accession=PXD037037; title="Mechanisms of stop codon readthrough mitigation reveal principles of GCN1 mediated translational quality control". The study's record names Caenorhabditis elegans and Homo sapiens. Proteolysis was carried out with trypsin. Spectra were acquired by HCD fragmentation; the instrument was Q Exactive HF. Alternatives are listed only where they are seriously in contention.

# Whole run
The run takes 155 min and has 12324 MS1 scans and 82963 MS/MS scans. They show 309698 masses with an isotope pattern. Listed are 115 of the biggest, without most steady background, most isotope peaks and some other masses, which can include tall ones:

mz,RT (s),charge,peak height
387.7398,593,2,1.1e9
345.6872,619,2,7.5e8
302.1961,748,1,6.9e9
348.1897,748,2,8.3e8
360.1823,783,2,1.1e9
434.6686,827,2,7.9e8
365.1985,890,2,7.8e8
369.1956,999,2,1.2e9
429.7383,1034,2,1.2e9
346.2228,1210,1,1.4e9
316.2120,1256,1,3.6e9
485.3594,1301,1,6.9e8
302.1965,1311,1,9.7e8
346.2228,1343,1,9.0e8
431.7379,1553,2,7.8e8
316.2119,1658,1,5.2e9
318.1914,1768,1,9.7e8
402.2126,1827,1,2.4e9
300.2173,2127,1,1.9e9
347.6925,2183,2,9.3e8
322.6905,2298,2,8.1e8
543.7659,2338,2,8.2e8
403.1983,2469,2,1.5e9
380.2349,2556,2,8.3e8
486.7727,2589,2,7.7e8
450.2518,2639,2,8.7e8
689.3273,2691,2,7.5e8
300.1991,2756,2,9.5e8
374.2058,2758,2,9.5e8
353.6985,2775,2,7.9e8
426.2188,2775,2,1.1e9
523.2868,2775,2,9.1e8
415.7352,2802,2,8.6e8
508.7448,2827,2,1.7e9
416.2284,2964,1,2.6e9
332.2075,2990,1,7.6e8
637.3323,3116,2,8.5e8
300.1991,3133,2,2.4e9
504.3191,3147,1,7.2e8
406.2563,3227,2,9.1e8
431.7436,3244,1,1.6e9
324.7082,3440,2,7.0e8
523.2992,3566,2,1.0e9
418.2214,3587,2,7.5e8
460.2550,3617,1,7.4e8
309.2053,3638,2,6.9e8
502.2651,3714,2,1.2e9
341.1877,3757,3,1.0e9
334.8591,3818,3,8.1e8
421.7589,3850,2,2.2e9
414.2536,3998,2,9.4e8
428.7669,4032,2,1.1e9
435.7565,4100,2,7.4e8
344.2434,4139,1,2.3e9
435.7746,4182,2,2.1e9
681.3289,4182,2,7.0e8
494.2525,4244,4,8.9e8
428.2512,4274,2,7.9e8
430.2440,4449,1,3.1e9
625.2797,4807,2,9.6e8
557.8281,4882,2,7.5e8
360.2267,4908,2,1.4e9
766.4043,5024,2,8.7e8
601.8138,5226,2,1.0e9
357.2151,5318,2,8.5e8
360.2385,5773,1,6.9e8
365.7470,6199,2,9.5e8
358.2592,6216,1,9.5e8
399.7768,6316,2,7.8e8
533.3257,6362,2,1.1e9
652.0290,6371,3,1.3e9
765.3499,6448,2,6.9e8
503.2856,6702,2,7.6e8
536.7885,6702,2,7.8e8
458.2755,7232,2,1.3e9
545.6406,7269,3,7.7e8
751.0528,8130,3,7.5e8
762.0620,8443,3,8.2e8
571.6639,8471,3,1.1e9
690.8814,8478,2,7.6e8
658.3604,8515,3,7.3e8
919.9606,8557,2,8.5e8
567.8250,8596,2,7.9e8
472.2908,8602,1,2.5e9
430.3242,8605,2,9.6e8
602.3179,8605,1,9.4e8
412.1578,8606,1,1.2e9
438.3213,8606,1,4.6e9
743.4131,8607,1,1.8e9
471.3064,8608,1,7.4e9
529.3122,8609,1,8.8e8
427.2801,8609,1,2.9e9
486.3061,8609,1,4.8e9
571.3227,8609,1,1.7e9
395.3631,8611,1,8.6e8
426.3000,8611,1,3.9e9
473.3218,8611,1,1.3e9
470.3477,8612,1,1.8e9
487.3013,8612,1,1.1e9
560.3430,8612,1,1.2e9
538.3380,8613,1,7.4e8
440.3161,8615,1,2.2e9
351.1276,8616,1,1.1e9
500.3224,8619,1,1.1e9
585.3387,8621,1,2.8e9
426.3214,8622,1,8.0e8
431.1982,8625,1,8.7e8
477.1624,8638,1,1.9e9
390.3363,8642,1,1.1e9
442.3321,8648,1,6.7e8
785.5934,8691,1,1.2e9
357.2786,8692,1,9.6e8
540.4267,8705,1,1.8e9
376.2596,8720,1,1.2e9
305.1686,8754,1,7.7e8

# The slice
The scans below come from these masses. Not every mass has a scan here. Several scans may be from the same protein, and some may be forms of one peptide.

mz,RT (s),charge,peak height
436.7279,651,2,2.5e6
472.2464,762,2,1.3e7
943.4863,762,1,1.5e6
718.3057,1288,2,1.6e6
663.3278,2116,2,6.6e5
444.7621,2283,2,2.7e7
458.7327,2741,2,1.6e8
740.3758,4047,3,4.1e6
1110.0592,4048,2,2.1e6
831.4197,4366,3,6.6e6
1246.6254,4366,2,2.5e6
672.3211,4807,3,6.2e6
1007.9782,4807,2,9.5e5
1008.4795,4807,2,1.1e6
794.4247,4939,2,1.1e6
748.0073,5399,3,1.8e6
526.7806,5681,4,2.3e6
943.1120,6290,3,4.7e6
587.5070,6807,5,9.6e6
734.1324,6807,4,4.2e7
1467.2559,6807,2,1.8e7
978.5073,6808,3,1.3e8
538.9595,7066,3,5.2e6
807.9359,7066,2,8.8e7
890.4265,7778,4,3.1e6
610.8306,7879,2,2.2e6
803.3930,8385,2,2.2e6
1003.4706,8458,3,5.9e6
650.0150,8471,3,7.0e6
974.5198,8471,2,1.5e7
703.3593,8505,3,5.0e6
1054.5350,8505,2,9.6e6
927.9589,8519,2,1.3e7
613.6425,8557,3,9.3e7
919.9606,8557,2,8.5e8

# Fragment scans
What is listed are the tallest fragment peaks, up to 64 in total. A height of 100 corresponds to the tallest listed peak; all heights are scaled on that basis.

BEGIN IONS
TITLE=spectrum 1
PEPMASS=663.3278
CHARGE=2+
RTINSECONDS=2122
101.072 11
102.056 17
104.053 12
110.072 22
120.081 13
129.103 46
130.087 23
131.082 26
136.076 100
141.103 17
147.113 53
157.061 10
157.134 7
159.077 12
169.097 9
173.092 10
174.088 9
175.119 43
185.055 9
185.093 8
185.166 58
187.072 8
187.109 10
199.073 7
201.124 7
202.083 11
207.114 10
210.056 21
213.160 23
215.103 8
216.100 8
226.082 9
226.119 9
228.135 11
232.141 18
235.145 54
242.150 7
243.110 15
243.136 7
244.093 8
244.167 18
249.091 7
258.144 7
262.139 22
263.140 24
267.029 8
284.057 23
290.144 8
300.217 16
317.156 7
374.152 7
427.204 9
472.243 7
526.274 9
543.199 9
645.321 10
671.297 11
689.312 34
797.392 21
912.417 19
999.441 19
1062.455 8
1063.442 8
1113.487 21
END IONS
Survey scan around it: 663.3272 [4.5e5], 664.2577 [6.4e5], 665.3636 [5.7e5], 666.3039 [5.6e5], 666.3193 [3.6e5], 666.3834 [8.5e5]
Suggested sequence: LVNSN[+0.9840]GDVVHDR
How sure: confident, 99%
From: protein-disulfide reductase (C30H6.8, Q9XVR3)
Peak annotations: 175.119 y1; 290.144 y2; 427.204 y3; 526.274 y4; 797.392 y7; 912.417 y8; 999.441 y9; 1113.487 y10; 213.160 b2; 185.166 a2; 110.072 immonium H

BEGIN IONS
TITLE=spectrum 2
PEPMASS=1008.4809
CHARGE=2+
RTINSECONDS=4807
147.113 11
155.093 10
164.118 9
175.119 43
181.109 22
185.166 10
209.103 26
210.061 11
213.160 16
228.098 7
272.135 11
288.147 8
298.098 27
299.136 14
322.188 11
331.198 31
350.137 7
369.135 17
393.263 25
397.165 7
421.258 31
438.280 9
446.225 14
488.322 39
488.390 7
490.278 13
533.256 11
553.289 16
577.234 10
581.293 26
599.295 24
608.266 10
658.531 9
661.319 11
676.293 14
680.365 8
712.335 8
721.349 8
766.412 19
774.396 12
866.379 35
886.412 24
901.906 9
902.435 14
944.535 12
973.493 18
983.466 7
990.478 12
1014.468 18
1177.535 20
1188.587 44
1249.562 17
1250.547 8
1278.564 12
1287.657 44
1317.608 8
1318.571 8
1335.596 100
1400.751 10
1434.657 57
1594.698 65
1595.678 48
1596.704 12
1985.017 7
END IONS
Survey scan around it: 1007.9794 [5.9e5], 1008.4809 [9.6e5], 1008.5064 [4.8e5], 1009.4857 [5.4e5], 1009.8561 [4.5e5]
Suggested sequence: VLAHC[+57.0215]VGTYQGTEFYNR picked at isotope +1
How sure: confident, 99%
From: peptidylprolyl isomerase (fkb-6, O45418)
Peak annotations: 175.119 y1; 599.295 y4; 886.412 y7; 1014.468 y8; 1177.535 y9; 1278.564 y10; 1335.596 y11; 1434.657 y12; 1594.698 y13; 866.379 y14++; 901.906 y15++; 213.160 b2; 421.258 b4; 581.293 b5; 680.365 b6; 272.135 y2-NH3; 1317.608 y11-H2O; 1318.571 y11-NH3; 983.466 b9-H2O; 185.166 a2; 393.263 a4; 553.289 a5; 181.109 AH-CO internal; 209.103 AH internal; 298.098 HC[+57.0215] internal; 322.188 LAH internal; 369.135 AHC[+57.0215] internal; 397.165 HC[+57.0215]V internal

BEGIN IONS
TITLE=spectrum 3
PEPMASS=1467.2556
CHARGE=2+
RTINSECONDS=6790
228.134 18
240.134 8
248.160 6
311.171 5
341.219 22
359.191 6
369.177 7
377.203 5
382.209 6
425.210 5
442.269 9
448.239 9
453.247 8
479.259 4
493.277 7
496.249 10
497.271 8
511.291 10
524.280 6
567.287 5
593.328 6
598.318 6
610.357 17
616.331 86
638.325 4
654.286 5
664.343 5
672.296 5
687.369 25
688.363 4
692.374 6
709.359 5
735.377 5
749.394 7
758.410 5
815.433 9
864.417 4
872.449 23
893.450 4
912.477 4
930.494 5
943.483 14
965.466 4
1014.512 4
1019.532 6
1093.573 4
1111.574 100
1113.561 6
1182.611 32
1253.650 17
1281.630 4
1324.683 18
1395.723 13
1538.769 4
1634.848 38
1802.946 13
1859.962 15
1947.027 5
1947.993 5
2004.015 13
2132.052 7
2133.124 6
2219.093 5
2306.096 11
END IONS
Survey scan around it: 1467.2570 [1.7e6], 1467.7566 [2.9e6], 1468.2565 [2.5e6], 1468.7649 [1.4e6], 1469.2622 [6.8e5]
Suggested sequence: NLITSVSSGAGSGPAPAAAAAAPAAGGAAPAAETK
How sure: confident, 99%
From: Large ribosomal subunit protein P1 (rplp-1, P91913)
Peak annotations: 248.160 y2; 377.203 y3; 448.239 y4; 616.331 y6; 687.369 y7; 758.410 y8; 815.433 y9; 872.449 y10; 943.483 y11; 1014.512 y12; 1111.574 y13; 1182.611 y14; 1253.650 y15; 1324.683 y16; 1395.723 y17; 1634.848 y20; 1802.946 y22; 1859.962 y23; 2004.015 y25; 2132.052 y27; 2219.093 y28; 228.134 b2; 341.219 b3; 442.269 b4; 930.494 b10; 1538.769 b18; 359.191 y3-H2O; 598.318 y6-H2O; 1093.573 y13-H2O; 893.450 y22-NH3++; 511.291 b5-H2O; 610.357 b6-H2O; 912.477 b10-H2O; 1113.561 b13-H2O; 1281.630 b15-H2O; 240.134 APA internal; 311.171 APAA internal; 369.177 PAAE internal; 382.209 PAAAA internal; 453.247 PAAAAA internal; 479.259 PAPAAA internal

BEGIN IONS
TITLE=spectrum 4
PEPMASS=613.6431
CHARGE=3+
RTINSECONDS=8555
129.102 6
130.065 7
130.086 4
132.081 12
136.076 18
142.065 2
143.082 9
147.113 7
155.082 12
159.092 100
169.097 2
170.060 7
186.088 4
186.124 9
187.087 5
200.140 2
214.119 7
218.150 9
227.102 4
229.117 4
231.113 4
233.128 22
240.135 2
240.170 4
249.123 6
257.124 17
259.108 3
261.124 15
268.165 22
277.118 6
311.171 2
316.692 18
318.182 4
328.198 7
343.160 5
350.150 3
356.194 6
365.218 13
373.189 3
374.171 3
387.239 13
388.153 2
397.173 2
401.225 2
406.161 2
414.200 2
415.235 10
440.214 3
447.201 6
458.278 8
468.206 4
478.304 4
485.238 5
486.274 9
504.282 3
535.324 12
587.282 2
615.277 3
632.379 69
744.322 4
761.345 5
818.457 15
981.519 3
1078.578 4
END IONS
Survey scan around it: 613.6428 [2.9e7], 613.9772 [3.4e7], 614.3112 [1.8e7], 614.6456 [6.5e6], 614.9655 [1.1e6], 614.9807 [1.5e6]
Suggested sequence: AANVEFEPYWPGLFAK
How sure: confident, 99%
From: Large ribosomal subunit protein P1 (rplp-1, P91913)
Peak annotations: 147.113 y1; 218.150 y2; 365.218 y3; 478.304 y4; 535.324 y5; 268.165 y5++; 632.379 y6; 316.692 y6++; 818.457 y7; 981.519 y8; 1078.578 y9; 143.082 b2; 257.124 b3; 356.194 b4; 485.238 b5; 761.345 b7; 129.102 y1-H2O; 130.086 y1-NH3; 200.140 y2-H2O; 468.206 b5-NH3; 615.277 b6-NH3; 744.322 b7-NH3; 328.198 a4; 155.082 PG internal; 186.088 AN internal; 186.124 NV-CO internal; 214.119 NV internal; 227.102 EP internal; 229.117 VE internal; 233.128 PY-CO internal; 249.123 EF-CO internal; 259.108 EF-H2O internal; 261.124 PY internal; 277.118 EF internal; 318.182 GLF internal; 343.160 NVE internal; 350.150 YW internal; 374.171 FEP internal; 388.153 EFE-H2O internal; 406.161 EFE internal; 414.200 ANVE internal; 415.235 PGLF internal; 447.201 PYW internal; 486.274 PGLFA internal; 136.076 immonium Y; 159.092 immonium W

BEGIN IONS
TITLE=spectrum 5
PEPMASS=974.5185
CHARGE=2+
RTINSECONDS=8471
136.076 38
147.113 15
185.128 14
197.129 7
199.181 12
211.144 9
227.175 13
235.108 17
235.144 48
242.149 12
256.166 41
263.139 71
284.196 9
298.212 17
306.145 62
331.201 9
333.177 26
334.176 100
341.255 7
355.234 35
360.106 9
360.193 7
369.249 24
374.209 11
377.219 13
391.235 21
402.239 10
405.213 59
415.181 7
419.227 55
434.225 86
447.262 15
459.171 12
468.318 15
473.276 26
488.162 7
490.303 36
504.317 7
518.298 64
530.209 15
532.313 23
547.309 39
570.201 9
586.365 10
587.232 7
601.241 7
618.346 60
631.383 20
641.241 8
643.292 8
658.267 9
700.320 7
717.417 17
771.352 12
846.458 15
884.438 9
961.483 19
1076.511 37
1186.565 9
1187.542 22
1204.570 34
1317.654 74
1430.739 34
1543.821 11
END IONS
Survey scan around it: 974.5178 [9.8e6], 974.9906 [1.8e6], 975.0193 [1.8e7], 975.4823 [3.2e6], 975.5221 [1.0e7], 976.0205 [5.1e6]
Suggested sequence: VYAALILQDDEVAITGEK
How sure: confident, 99%
From: Large ribosomal subunit protein P1 (rplp-1, P91913)
Peak annotations: 147.113 y1; 333.177 y3; 434.225 y4; 547.309 y5; 618.346 y6; 717.417 y7; 846.458 y8; 961.483 y9; 1076.511 y10; 1204.570 y11; 1317.654 y12; 1430.739 y13; 1543.821 y14; 263.139 b2; 334.176 b3; 405.213 b4; 518.298 b5; 631.383 b6; 1186.565 y11-H2O; 1187.542 y11-NH3; 235.144 a2; 377.219 a4; 490.303 a5; 185.128 AL internal; 199.181 LI-CO internal; 227.175 LI internal; 235.108 YA internal; 242.149 LQ internal; 256.166 AAL internal; 284.196 VAI internal; 298.212 ALI internal; 306.145 YAA internal; 355.234 ILQ internal; 360.106 DDE internal; 369.249 AALI internal; 415.181 DEVA internal; 419.227 YAAL internal; 459.171 DDEV internal; 468.318 LILQ internal; 488.162 QDDE internal; 136.076 immonium Y

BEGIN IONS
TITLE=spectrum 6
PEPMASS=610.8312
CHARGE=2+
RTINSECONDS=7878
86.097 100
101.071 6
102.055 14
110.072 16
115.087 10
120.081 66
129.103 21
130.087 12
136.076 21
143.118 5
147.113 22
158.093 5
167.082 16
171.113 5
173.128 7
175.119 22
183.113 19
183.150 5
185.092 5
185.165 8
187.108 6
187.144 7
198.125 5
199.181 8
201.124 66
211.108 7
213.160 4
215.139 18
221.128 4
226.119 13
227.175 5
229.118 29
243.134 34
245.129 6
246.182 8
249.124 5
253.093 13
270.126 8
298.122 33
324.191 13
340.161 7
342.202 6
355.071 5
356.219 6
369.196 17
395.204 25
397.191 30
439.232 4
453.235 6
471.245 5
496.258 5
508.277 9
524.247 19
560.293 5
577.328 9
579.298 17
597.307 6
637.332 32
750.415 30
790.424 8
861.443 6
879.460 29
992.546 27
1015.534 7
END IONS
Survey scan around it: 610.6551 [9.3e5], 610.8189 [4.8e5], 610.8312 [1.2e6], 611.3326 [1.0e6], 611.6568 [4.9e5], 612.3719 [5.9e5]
Suggested sequence: EVLEILEGYR
How sure: confident, 99%
From: sulfite oxidase (suox-1, Q9XTQ8)
Peak annotations: 175.119 y1; 395.204 y3; 524.247 y4; 637.332 y5; 750.415 y6; 879.460 y7; 992.546 y8; 229.118 b2; 342.202 b3; 471.245 b4; 158.093 y1-NH3; 861.443 y7-H2O; 211.108 b2-H2O; 324.191 b3-H2O; 453.235 b4-H2O; 102.055 a1; 201.124 a2; 185.165 VL-CO internal; 199.181 IL-CO internal; 213.160 VL internal; 215.139 LE-CO internal; 227.175 IL internal; 243.134 LE internal; 356.219 LEI internal; 86.097 immonium L/I; 136.076 immonium Y

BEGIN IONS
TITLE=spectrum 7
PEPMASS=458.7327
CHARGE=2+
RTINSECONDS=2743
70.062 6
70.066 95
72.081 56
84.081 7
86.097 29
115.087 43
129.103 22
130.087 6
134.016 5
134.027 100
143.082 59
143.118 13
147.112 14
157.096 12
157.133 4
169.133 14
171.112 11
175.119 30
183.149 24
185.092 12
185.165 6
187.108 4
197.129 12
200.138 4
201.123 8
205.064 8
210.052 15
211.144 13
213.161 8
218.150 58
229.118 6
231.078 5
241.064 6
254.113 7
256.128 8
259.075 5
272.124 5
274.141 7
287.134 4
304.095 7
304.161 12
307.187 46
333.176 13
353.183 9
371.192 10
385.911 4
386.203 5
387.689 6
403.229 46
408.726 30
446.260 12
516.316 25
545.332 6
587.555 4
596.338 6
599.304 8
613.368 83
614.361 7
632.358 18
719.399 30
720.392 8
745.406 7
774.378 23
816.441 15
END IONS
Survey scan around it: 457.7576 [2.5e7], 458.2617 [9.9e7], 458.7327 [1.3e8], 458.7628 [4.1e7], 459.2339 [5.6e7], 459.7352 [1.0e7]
Suggested sequence: unknown

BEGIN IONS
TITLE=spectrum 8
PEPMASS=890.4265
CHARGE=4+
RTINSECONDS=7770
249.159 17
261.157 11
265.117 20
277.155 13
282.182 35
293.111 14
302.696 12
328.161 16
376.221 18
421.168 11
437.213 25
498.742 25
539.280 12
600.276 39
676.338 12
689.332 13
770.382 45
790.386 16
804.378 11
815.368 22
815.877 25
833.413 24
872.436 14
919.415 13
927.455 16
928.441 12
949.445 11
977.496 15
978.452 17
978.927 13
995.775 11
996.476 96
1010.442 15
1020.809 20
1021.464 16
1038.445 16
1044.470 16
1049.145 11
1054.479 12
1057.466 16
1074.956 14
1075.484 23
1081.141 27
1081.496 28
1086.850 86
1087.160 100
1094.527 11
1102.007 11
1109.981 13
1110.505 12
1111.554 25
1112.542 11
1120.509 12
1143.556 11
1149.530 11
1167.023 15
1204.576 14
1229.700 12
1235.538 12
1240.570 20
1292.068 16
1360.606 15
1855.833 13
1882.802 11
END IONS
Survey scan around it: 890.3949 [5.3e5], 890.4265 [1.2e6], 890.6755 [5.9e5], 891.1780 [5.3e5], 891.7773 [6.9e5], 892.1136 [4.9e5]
Suggested sequence: none found

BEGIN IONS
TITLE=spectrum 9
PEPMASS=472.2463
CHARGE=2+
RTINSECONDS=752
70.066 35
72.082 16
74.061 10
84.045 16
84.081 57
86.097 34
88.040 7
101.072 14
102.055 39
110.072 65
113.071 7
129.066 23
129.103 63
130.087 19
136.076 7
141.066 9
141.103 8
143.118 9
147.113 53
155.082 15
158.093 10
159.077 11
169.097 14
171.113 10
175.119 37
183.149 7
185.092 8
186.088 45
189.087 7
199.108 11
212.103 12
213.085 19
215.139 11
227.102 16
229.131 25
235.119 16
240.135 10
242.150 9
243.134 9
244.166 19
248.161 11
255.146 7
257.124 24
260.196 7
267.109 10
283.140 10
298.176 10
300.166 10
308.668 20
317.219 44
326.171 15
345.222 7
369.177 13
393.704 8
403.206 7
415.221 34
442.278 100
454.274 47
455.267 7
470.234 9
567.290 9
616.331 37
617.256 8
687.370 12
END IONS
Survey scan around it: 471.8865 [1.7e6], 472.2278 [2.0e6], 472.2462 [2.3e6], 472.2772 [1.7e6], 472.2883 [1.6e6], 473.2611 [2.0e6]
Relative to scan 3, this peptide measures about 1990.02 Da lighter. Shared peaks include that scan's y2, y6 and y7.
Suggested sequence: AGGAAPAAETK
How sure: confident, 99%
From: Large ribosomal subunit protein P1 (rplp-1, P91913)
Peak annotations: 147.113 y1; 248.161 y2; 616.331 y6; 308.668 y6++; 687.370 y7; 129.066 b2; 186.088 b3; 257.124 b4; 567.290 b8; 129.103 y1-H2O; 130.087 y1-NH3; 101.072 a2; 158.093 a3; 229.131 a4; 240.135 AAP internal; 369.177 PAAE internal; 70.066 immonium P; 74.061 immonium T; 84.045 immonium E-H2O; 84.081 immonium K-NH3; 102.055 immonium E

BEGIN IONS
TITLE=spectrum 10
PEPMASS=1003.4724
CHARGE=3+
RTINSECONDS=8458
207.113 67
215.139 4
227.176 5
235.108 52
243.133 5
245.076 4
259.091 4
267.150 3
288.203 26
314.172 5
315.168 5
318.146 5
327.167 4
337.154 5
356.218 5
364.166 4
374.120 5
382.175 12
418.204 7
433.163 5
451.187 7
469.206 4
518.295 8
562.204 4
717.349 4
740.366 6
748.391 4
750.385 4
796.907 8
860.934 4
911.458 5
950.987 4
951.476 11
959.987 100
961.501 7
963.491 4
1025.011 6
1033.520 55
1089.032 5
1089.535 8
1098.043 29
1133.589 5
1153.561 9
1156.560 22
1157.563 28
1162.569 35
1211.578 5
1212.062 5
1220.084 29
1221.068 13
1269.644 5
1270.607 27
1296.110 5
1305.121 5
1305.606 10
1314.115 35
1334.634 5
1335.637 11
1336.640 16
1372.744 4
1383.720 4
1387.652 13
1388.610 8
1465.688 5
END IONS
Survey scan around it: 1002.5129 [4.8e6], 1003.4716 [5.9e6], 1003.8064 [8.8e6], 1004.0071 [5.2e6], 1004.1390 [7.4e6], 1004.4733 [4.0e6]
Suggested sequence: SFFSTDEEFPTQLQNFEGRTETEIR
How sure: confident, 99%
From: C-type lectin domain-containing protein (clec-146, O18202)
Peak annotations: 288.203 y2; 518.295 y4; 748.391 y6; 961.501 y8; 740.366 y12++; 796.907 y13++; 860.934 y14++; 911.458 y15++; 959.987 y16++; 1033.520 y17++; 1098.043 y18++; 1162.569 y19++; 1220.084 y20++; 1270.607 y21++; 1314.115 y22++; 1387.652 y23++; 235.108 b2; 382.175 b3; 469.206 b4; 315.168 y5-H2O++; 1334.634 y11-NH3; 950.987 y16-H2O++; 951.476 y16-NH3++; 1025.011 y17-NH3++; 1089.032 y18-H2O++; 1089.535 y18-NH3++; 1153.561 y19-H2O++; 1211.578 y20-NH3++; 1305.121 y22-H2O++; 1305.606 y22-NH3++; 364.166 b3-H2O; 207.113 a2; 215.139 EI-CO internal; 243.133 EI internal; 245.076 DE internal; 259.091 EE internal; 327.167 PTQ internal; 374.120 DEE internal; 451.187 FSTD internal

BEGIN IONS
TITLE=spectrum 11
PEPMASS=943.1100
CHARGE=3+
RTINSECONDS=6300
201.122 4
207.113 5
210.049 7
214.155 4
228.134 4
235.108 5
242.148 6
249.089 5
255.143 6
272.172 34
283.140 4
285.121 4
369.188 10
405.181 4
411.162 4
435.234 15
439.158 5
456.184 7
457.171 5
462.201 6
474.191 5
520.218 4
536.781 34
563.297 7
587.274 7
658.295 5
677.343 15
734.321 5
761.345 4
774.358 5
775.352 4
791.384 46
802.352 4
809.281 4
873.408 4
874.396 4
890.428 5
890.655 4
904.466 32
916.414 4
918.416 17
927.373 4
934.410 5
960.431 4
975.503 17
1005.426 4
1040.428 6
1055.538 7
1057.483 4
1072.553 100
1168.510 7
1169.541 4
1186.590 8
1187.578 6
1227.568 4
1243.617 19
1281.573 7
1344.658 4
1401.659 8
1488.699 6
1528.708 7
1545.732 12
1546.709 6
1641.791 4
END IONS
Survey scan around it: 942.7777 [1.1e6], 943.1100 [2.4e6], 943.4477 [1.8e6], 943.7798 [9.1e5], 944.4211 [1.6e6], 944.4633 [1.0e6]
Suggested sequence: FSSNDQM[+15.9949]TLQIGSGTGNPAINNQYPR picked at isotope +1
How sure: confident, 99%
From: CUB-like domain-containing protein (CELE_F35E12.10, O02362)
Peak annotations: 272.172 y2; 435.234 y3; 563.297 y4; 677.343 y5; 791.384 y6; 904.466 y7; 975.503 y8; 1072.553 y9; 536.781 y9++; 1186.590 y10; 1243.617 y11; 1344.658 y12; 1401.659 y13; 1488.699 y14; 1545.732 y15; 235.108 b2; 1040.428 b9; 1168.510 b10; 1281.573 b11; 255.143 y2-NH3; 774.358 y6-NH3; 1055.538 y9-NH3; 1528.708 y15-NH3; 1641.791 y16-NH3; 1187.578 y22-NH3++; 809.281 b7-NH3; 207.113 a2; 214.155 LQ-CO internal; 228.134 IN internal; 242.148 LQ internal; 249.089 M[+15.9949]T internal; 283.140 NPA internal; 520.218 NNQY internal

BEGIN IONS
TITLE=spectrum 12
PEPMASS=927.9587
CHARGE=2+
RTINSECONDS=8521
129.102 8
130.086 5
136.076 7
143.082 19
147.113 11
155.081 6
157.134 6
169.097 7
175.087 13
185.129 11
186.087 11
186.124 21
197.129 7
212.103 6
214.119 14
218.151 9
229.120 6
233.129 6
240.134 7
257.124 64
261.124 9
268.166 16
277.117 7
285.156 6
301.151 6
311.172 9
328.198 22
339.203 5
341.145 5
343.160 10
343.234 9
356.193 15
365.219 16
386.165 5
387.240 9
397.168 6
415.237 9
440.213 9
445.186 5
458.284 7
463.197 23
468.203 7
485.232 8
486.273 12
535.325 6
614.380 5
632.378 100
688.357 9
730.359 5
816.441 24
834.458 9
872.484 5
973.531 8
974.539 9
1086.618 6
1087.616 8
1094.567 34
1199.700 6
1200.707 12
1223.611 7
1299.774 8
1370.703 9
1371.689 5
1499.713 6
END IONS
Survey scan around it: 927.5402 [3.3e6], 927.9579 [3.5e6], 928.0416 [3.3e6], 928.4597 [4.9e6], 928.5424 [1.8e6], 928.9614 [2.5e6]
Compared with scan 4, this peptide measures about 16.00 Da heavier. Shared peaks include scan 4's b3, b4, b5, y1, y2, y3, y5 and y6. Shifted by that mass: scan 4's y7 to 834.458, y9 to 1094.567.
Suggested sequence: AANVEFEPYW[+15.9949]PGLFAK
How sure: fairly confident, 85%
From: Large ribosomal subunit protein P1 (rplp-1, P91913)
Peak annotations: 147.113 y1; 218.151 y2; 365.219 y3; 535.325 y5; 632.378 y6; 834.458 y7; 1094.567 y9; 1223.611 y10; 1499.713 y12; 143.082 b2; 257.124 b3; 356.193 b4; 485.232 b5; 129.102 y1-H2O; 130.086 y1-NH3; 328.198 a4; 155.081 PG internal; 186.087 AN internal; 186.124 NV-CO internal; 214.119 NV internal; 229.120 VE internal; 233.129 PY-CO internal; 261.124 PY internal; 268.166 PGL internal; 277.117 EF internal; 285.156 ANV internal; 343.160 NVE internal; 415.237 PGLF internal; 463.197 PYW[+15.9949] internal; 486.273 PGLFA internal; 730.359 PYW[+15.9949]PGL internal; 136.076 immonium Y

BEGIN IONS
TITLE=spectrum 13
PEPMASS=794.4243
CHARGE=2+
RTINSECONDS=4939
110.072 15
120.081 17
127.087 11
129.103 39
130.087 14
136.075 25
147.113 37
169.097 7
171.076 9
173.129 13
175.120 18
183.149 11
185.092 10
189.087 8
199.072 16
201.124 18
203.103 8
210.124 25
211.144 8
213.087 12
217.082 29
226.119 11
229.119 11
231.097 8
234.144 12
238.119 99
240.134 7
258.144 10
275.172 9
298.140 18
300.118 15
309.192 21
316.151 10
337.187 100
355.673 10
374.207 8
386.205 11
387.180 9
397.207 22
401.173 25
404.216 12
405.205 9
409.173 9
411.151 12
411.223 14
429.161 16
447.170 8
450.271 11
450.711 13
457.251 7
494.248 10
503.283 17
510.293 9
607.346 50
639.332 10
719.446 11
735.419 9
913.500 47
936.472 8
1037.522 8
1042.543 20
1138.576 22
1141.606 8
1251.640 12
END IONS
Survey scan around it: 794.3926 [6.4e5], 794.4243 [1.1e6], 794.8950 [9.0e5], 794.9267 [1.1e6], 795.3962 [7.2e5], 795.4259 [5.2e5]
Suggested sequence: KTSEVEPAEIVEQK picked at isotope +1
How sure: confident, 99%
From: Titin homolog (ttn-1, G4SLH0)
Peak annotations: 147.113 y1; 275.172 y2; 404.216 y3; 503.283 y4; 913.500 y8; 457.251 y8++; 1042.543 y9; 1141.606 y10; 129.103 y1-H2O; 130.087 y1-NH3; 258.144 y2-NH3; 386.205 y3-H2O

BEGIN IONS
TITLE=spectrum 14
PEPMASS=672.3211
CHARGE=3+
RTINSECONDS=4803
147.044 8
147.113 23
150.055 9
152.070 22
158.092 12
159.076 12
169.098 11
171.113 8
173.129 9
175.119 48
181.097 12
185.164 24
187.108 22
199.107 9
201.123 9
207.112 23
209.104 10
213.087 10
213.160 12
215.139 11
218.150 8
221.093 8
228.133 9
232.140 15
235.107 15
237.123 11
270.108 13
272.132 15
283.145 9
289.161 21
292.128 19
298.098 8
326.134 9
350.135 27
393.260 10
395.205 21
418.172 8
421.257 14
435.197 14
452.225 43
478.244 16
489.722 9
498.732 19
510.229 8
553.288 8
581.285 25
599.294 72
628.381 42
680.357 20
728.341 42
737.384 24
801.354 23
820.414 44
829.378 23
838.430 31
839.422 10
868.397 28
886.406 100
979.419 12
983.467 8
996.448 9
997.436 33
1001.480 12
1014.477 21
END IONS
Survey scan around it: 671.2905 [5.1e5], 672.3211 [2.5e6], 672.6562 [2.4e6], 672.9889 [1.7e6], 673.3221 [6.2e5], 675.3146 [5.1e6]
Suggested sequence: VLAHC[+57.0215]VGTYQGTEFYNR
How sure: confident, 99%
From: peptidylprolyl isomerase (fkb-6, O45418)
Peak annotations: 175.119 y1; 289.161 y2; 452.225 y3; 599.294 y4; 728.341 y5; 829.378 y6; 886.406 y7; 1014.477 y8; 213.160 b2; 421.257 b4; 581.285 b5; 680.357 b6; 737.384 b7; 838.430 b8; 1001.480 b9; 158.092 y1-NH3; 272.132 y2-NH3; 435.197 y3-NH3; 868.397 y7-H2O; 996.448 y8-H2O; 997.436 y8-NH3; 498.732 y8-H2O++; 820.414 b8-H2O; 983.467 b9-H2O; 185.164 a2; 393.260 a4; 553.288 a5; 159.076 GT internal; 209.104 AH internal; 292.128 YQ internal; 298.098 HC[+57.0215] internal

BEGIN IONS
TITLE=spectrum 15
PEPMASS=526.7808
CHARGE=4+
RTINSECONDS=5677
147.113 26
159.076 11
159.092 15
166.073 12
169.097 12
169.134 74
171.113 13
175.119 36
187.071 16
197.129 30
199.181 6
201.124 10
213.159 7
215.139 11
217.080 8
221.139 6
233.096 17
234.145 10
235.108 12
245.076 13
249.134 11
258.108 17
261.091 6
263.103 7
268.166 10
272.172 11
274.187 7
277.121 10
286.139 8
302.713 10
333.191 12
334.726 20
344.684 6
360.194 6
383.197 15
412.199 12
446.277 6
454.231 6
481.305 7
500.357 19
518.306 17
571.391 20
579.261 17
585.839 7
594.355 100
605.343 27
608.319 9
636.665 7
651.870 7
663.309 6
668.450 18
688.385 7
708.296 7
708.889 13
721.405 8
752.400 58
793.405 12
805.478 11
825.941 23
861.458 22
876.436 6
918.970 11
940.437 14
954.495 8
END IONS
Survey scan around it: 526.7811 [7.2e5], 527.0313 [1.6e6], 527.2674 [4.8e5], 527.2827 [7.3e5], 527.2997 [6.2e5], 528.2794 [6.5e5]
Suggested sequence: PVADAFSNDPERHPALLVR
How sure: confident, 99%
From: sulfite oxidase (suox-1, Q9XTQ8)
Peak annotations: 175.119 y1; 274.187 y2; 500.357 y4; 571.391 y5; 668.450 y6; 334.726 y6++; 481.305 y8++; 594.355 y10++; 651.870 y11++; 708.889 y12++; 752.400 y13++; 825.941 y14++; 861.458 y15++; 918.970 y16++; 954.495 y17++; 636.665 y17+++; 197.129 b2; 268.166 b3; 383.197 b4; 454.231 b5; 585.839 y10-NH3++; 169.134 a2; 159.076 AD-CO internal; 169.097 PA internal; 171.113 VA internal; 187.071 AD internal; 213.159 LV internal; 235.108 FS internal; 258.108 ADA internal; 286.139 VAD internal

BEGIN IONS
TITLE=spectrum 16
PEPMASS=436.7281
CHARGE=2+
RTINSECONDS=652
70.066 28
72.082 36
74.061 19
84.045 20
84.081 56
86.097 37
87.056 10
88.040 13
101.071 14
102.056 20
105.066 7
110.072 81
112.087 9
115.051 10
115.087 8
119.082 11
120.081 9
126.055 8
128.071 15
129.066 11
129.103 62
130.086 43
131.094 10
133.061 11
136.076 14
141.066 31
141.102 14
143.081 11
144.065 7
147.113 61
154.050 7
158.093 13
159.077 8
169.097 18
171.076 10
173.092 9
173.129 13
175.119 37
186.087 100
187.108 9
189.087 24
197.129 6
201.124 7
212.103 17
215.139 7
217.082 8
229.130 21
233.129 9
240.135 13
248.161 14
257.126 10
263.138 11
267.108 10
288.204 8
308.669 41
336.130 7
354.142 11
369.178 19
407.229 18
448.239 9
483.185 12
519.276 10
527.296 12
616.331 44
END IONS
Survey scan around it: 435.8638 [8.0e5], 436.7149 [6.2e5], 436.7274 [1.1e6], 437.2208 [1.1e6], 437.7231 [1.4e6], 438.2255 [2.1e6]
Against scan 9, this peptide measures about 71.04 Da lighter. The peaks in common include that scan's y1, y2, y6 and y6++. Shifted by that mass: that scan's b3 to 115.051 (b2 here), b4 to 186.087 (b3 here).
Suggested sequence: GGAAPAAETK
How sure: confident, 99%
From: Large ribosomal subunit protein P1 (rplp-1, P91913)
Peak annotations: 147.113 y1; 248.161 y2; 448.239 y4; 519.276 y5; 616.331 y6; 308.669 y6++; 115.051 b2; 186.087 b3; 257.126 b4; 129.103 y1-H2O; 130.086 y1-NH3; 87.056 a2; 158.093 a3; 229.130 a4; 240.135 AAP internal; 369.178 PAAE internal; 70.066 immonium P; 74.061 immonium T; 84.045 immonium E-H2O; 84.081 immonium K-NH3; 102.056 immonium E

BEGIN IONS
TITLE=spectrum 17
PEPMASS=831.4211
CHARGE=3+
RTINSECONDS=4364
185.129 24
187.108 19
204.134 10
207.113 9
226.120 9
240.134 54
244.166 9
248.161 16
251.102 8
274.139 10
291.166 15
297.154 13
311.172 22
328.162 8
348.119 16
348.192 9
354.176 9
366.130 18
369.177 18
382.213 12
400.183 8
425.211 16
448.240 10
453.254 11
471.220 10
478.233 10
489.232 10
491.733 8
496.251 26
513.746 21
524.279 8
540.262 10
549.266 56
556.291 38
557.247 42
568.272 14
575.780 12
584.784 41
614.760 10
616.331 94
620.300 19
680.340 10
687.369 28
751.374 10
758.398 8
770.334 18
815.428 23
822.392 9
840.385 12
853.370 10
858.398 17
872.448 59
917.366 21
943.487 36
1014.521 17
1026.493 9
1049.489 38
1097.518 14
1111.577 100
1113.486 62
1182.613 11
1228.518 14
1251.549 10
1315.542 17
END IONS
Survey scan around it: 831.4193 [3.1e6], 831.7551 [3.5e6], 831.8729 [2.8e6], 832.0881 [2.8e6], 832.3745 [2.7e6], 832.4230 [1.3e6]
Compared with scan 3, this peptide measures about 441.26 Da lighter. Shared peaks include that scan's y7, y8, y9, y10, y11, y12, y13 and y14. Shifted by that mass: that scan's b10 to 489.232 (b6 here), b18 to 1097.518 (b14 here).
Suggested sequence: SVSSGAGSGPAPAAAAAAPAAGGAAPAAETK
How sure: confident, 99%
From: Large ribosomal subunit protein P1 (rplp-1, P91913)
Peak annotations: 248.161 y2; 448.240 y4; 616.331 y6; 687.369 y7; 758.398 y8; 815.428 y9; 872.448 y10; 943.487 y11; 1014.521 y12; 1111.577 y13; 556.291 y13++; 1182.613 y14; 187.108 b2; 274.139 b3; 489.232 b6; 858.398 b11; 1026.493 b13; 1097.518 b14; 400.183 b5-H2O; 471.220 b6-H2O; 840.385 b11-H2O; 226.120 GPA internal; 240.134 APA internal; 297.154 PAAG internal; 311.172 APAA internal; 354.176 PAAGG internal; 369.177 PAAE internal

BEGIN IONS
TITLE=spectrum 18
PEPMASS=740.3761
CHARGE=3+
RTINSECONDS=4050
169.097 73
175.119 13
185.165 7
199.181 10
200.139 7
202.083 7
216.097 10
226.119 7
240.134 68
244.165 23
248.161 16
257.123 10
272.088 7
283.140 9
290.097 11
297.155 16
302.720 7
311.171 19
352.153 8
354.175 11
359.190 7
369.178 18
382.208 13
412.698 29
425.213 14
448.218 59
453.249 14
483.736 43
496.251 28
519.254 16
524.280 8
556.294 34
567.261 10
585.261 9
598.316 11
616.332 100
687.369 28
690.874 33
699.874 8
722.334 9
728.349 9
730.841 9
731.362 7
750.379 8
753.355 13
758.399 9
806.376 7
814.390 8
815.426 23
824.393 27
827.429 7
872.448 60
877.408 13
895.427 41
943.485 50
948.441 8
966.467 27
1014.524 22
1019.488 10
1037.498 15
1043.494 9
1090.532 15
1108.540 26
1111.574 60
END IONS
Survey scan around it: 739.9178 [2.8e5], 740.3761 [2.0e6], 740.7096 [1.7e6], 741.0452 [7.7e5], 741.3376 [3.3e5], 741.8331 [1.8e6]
Relative to scan 17, the neutral mass is about 273.14 Da lighter. The peaks in common include scan 17's y7, y8, y9, y10, y11, y12, y13 and y13++. Shifted by that mass: that scan's b6 to 216.097 (b3 here), b11 to 585.261 (b8 here), b13 to 753.355 (b10 here), b14 to 824.393 (b11 here).
Suggested sequence: SGAGSGPAPAAAAAAPAAGGAAPAAETK
How sure: confident, 99%
From: Large ribosomal subunit protein P1 (rplp-1, P91913)
Peak annotations: 248.161 y2; 616.332 y6; 687.369 y7; 758.399 y8; 815.426 y9; 872.448 y10; 943.485 y11; 1014.524 y12; 1111.574 y13; 556.294 y13++; 216.097 b3; 585.261 b8; 753.355 b10; 824.393 b11; 895.427 b12; 966.467 b13; 1037.498 b14; 1108.540 b15; 359.190 y3-H2O; 598.316 y6-H2O; 806.376 b11-H2O; 877.408 b12-H2O; 1019.488 b14-H2O; 1090.532 b15-H2O; 169.097 PA internal; 202.083 GSG internal; 226.119 GPA internal; 240.134 APA internal; 257.123 AAGG internal; 297.155 PAAG internal; 311.171 APAA internal; 354.175 PAAGG internal; 369.178 PAAE internal; 382.208 PAAAA internal; 425.213 PAAGGA internal; 453.249 PAAAAA internal

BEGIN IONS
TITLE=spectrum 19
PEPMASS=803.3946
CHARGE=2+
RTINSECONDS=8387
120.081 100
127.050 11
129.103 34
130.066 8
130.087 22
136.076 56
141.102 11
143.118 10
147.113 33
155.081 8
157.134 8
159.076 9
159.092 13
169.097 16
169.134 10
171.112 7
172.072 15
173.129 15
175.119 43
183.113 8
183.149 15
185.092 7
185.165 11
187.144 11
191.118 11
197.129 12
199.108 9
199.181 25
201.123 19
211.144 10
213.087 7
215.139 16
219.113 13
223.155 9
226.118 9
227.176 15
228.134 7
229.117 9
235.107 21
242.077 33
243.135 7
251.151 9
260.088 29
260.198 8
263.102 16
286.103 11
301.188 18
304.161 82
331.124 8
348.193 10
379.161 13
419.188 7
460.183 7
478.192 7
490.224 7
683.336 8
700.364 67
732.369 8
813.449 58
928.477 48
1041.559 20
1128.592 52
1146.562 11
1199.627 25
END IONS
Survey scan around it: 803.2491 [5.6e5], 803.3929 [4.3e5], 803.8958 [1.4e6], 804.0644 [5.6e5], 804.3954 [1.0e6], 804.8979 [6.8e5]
Suggested sequence: GSDFASLDLPIADER
How sure: confident, 99%
From: Notch ligand osm-11 (osm-11, O45346)
Peak annotations: 175.119 y1; 304.161 y2; 419.188 y3; 490.224 y4; 700.364 y6; 813.449 y7; 928.477 y8; 1041.559 y9; 1128.592 y10; 1199.627 y11; 260.088 b3; 478.192 b5; 683.336 y6-NH3; 127.050 b2-H2O; 242.077 b3-H2O; 460.183 b5-H2O; 159.076 AS internal; 173.129 SL-CO internal; 183.113 SL-H2O internal; 183.149 LP-CO internal; 191.118 FA-CO internal; 201.123 SL internal; 211.144 LP internal; 219.113 FA internal; 229.117 LD internal; 235.107 DF-CO internal; 263.102 DF internal; 120.081 immonium F

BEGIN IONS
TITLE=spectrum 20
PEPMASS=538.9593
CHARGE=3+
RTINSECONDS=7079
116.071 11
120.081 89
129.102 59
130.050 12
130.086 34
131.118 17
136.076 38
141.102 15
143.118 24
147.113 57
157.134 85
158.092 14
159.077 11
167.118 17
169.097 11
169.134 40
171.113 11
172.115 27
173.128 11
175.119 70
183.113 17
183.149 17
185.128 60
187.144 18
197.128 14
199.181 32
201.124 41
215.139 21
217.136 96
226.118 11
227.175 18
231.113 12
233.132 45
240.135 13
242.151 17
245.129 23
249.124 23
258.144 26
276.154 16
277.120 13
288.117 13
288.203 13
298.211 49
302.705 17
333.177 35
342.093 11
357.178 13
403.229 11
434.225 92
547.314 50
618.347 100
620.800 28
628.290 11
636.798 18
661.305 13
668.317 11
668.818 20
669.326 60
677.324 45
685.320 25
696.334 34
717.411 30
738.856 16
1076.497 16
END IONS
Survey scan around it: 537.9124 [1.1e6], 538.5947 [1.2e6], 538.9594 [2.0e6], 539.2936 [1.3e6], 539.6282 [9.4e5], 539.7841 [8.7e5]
Compared with scan 5, this peptide measures about 333.17 Da lighter. The peaks in common include that scan's y1, y3, y4, y5, y6, y7 and y10. Shifted by that mass: that scan's b5 to 185.128 (b2 here), b6 to 298.211 (b3 here).
Suggested sequence: ALILQDDEVAITGEK
How sure: confident, 99%
From: Large ribosomal subunit protein P1 (rplp-1, P91913)
Peak annotations: 147.113 y1; 276.154 y2; 333.177 y3; 434.225 y4; 547.314 y5; 618.347 y6; 717.411 y7; 1076.497 y10; 185.128 b2; 298.211 b3; 129.102 y1-H2O; 130.086 y1-NH3; 258.144 y2-H2O; 167.118 b2-H2O; 157.134 a2; 288.117 TGE internal; 357.178 LQD internal

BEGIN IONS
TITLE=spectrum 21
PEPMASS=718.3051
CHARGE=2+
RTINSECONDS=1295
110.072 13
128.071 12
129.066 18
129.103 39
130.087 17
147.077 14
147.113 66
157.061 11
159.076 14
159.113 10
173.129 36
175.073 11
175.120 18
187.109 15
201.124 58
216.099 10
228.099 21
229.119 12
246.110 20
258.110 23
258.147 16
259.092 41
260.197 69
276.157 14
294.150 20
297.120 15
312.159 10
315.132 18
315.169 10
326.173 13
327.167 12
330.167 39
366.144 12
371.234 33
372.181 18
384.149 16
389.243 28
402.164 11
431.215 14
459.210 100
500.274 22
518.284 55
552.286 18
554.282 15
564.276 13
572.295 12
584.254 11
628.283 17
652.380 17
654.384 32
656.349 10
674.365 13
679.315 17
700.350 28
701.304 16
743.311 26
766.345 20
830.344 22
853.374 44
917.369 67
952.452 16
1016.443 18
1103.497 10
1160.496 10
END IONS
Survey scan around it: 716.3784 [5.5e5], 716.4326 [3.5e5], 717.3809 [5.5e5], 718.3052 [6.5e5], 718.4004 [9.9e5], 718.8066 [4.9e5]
Suggested sequence: SSTGSVSSN[+0.9840]GNYM[+15.9949]K
How sure: confident, 99%
From: CUB-like domain-containing protein (CELE_F35E12.10, O02362)
Peak annotations: 147.113 y1; 294.150 y2; 628.283 y5; 743.311 y6; 830.344 y7; 917.369 y8; 1016.443 y9; 1103.497 y10; 1160.496 y11; 175.073 b2; 129.103 y1-H2O; 130.087 y1-NH3; 766.345 y7-CH4SO; 853.374 y8-CH4SO; 157.061 b2-H2O; 258.110 b3-H2O; 315.132 b4-H2O; 402.164 b5-H2O; 147.077 a2; 228.099 STG-H2O internal; 246.110 STG internal

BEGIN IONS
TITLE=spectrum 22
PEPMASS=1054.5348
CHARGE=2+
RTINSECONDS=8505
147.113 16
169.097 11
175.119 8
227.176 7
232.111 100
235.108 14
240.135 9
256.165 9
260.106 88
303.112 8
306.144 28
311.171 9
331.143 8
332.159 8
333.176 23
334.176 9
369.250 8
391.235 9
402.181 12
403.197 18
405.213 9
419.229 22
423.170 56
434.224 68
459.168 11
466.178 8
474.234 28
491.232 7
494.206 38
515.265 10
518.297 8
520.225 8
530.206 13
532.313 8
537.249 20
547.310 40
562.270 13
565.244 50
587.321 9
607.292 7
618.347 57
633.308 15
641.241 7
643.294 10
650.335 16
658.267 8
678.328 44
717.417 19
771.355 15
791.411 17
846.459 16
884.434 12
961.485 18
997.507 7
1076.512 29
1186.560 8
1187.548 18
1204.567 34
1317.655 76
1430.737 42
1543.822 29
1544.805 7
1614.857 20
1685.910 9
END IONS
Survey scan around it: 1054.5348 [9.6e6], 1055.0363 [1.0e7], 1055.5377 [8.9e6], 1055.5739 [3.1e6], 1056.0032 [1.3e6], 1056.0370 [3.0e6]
Against scan 5, the neutral mass is about 160.03 Da heavier. Recurring here: that scan's y7, y8, y9, y10, y11, y12, y13 and y14. Moved by the same mass: that scan's b2 to 423.170 (b3 here), b3 to 494.206 (b4 here), b4 to 565.244 (b5 here), b5 to 678.328 (b6 here), b6 to 791.411 (b7 here).
Suggested sequence: C[+57.0215]VYAALILQDDEVAITGEK
How sure: confident, 99%
From: Large ribosomal subunit protein P1 (rplp-1, P91913)
Peak annotations: 147.113 y1; 333.176 y3; 434.224 y4; 547.310 y5; 618.347 y6; 717.417 y7; 846.459 y8; 961.485 y9; 1076.512 y10; 1204.567 y11; 1317.655 y12; 1430.737 y13; 1543.822 y14; 1614.857 y15; 1685.910 y16; 260.106 b2; 423.170 b3; 494.206 b4; 565.244 b5; 678.328 b6; 791.411 b7; 1186.560 y11-H2O; 1187.548 y11-NH3; 232.111 a2; 537.249 a5; 650.335 a6; 227.176 LI internal; 235.108 YA internal; 256.165 AAL internal; 306.144 YAA internal; 334.176 VYA internal; 369.250 AALI internal; 405.213 VYAA internal; 419.229 YAAL internal

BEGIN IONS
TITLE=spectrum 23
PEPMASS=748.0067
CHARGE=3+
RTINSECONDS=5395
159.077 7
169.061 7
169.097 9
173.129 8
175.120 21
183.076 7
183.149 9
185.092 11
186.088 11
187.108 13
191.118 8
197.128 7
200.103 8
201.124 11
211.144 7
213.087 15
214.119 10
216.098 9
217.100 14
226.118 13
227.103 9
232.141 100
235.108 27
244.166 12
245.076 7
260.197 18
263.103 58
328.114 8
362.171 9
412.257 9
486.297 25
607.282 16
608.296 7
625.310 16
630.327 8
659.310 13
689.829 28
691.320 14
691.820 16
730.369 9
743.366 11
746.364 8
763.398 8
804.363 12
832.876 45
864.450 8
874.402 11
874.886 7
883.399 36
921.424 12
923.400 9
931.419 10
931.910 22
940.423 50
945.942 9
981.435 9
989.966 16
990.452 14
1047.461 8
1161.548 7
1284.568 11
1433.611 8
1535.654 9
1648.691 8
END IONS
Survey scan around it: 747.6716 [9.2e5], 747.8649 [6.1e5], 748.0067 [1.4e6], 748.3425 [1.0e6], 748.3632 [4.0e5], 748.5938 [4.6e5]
Suggested sequence: FDVNTGNDEATWQRPYDGR picked at isotope +1
How sure: confident, 99%
From: CUB-like domain-containing protein (CELE_F35E12.10, O02362)
Peak annotations: 175.120 y1; 232.141 y2; 607.282 y5; 625.310 y10++; 689.829 y11++; 804.363 y13++; 832.876 y14++; 883.399 y15++; 940.423 y16++; 989.966 y17++; 1047.461 y18++; 263.103 b2; 362.171 b3; 746.364 y6-NH3; 1161.548 y9-NH3; 874.886 y15-NH3++; 931.419 y16-H2O++; 931.910 y16-NH3++; 981.435 y17-NH3++; 235.108 a2; 159.077 TG internal; 214.119 VN internal; 216.098 NT internal; 245.076 DE internal

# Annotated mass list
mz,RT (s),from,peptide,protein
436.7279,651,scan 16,GGAAPAAETK,rplp-1
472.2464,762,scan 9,AGGAAPAAETK,rplp-1
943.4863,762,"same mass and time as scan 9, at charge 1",AGGAAPAAETK,rplp-1
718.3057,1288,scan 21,SSTGSVSSN[+0.9840]GNYM[+15.9949]K,CUB-like domain-containing protein (O02362)
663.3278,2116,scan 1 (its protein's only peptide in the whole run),LVNSN[+0.9840]GDVVHDR,C30H6.8 (rests on one peptide)
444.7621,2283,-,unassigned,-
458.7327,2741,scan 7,unassigned,-
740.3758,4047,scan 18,SGAGSGPAPAAAAAAPAAGGAAPAAETK,rplp-1
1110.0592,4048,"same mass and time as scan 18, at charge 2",SGAGSGPAPAAAAAAPAAGGAAPAAETK,rplp-1
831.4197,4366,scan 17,SVSSGAGSGPAPAAAAAAPAAGGAAPAAETK,rplp-1
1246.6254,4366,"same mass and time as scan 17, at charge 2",SVSSGAGSGPAPAAAAAAPAAGGAAPAAETK,rplp-1
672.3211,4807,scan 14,VLAHC[+57.0215]VGTYQGTEFYNR,fkb-6
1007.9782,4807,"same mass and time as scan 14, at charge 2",VLAHC[+57.0215]VGTYQGTEFYNR,fkb-6
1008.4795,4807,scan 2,VLAHC[+57.0215]VGTYQGTEFYNR picked at isotope +1,fkb-6
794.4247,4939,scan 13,KTSEVEPAEIVEQK picked at isotope +1,ttn-1
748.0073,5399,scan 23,FDVNTGNDEATWQRPYDGR picked at isotope +1,CUB-like domain-containing protein (O02362)
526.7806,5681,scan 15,PVADAFSNDPERHPALLVR,suox-1
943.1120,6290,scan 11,FSSNDQM[+15.9949]TLQIGSGTGNPAINNQYPR picked at isotope +1,CUB-like domain-containing protein (O02362)
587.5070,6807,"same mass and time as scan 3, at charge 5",NLITSVSSGAGSGPAPAAAAAAPAAGGAAPAAETK,rplp-1
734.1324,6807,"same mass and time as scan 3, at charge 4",NLITSVSSGAGSGPAPAAAAAAPAAGGAAPAAETK,rplp-1
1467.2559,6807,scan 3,NLITSVSSGAGSGPAPAAAAAAPAAGGAAPAAETK,rplp-1
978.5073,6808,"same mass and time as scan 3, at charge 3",NLITSVSSGAGSGPAPAAAAAAPAAGGAAPAAETK,rplp-1
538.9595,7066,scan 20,ALILQDDEVAITGEK,rplp-1
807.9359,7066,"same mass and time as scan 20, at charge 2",ALILQDDEVAITGEK,rplp-1
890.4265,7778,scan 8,unassigned,-
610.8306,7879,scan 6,EVLEILEGYR,suox-1
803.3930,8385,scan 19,GSDFASLDLPIADER,osm-11
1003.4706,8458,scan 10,SFFSTDEEFPTQLQNFEGRTETEIR,clec-146
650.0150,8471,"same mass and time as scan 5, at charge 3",VYAALILQDDEVAITGEK,rplp-1
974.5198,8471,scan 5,VYAALILQDDEVAITGEK,rplp-1
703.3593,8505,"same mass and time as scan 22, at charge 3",C[+57.0215]VYAALILQDDEVAITGEK,rplp-1
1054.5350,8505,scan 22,C[+57.0215]VYAALILQDDEVAITGEK,rplp-1
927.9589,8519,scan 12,AANVEFEPYW[+15.9949]PGLFAK,rplp-1
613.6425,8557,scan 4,AANVEFEPYWPGLFAK,rplp-1
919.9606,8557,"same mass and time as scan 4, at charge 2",AANVEFEPYWPGLFAK,rplp-1

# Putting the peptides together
- Scans 3, 4, 5, 9, 12, 16, 17, 18, 20 and 22: 9 peptides of Large ribosomal subunit protein P1 (rplp-1, P91913). These scans cover residues 9-27, 34-49 and 58-92 of its 111 residues.
- Scans 6 and 15: 2 peptides of sulfite oxidase (suox-1, Q9XTQ8). These scans cover residues 143-152 and 164-182 of its 541 residues.
- Scans 11, 21 and 23: 3 peptides of CUB-like domain-containing protein (CELE_F35E12.10, O02362). These scans cover residues 347-365, 406-431 and 434-447 of its 487 residues.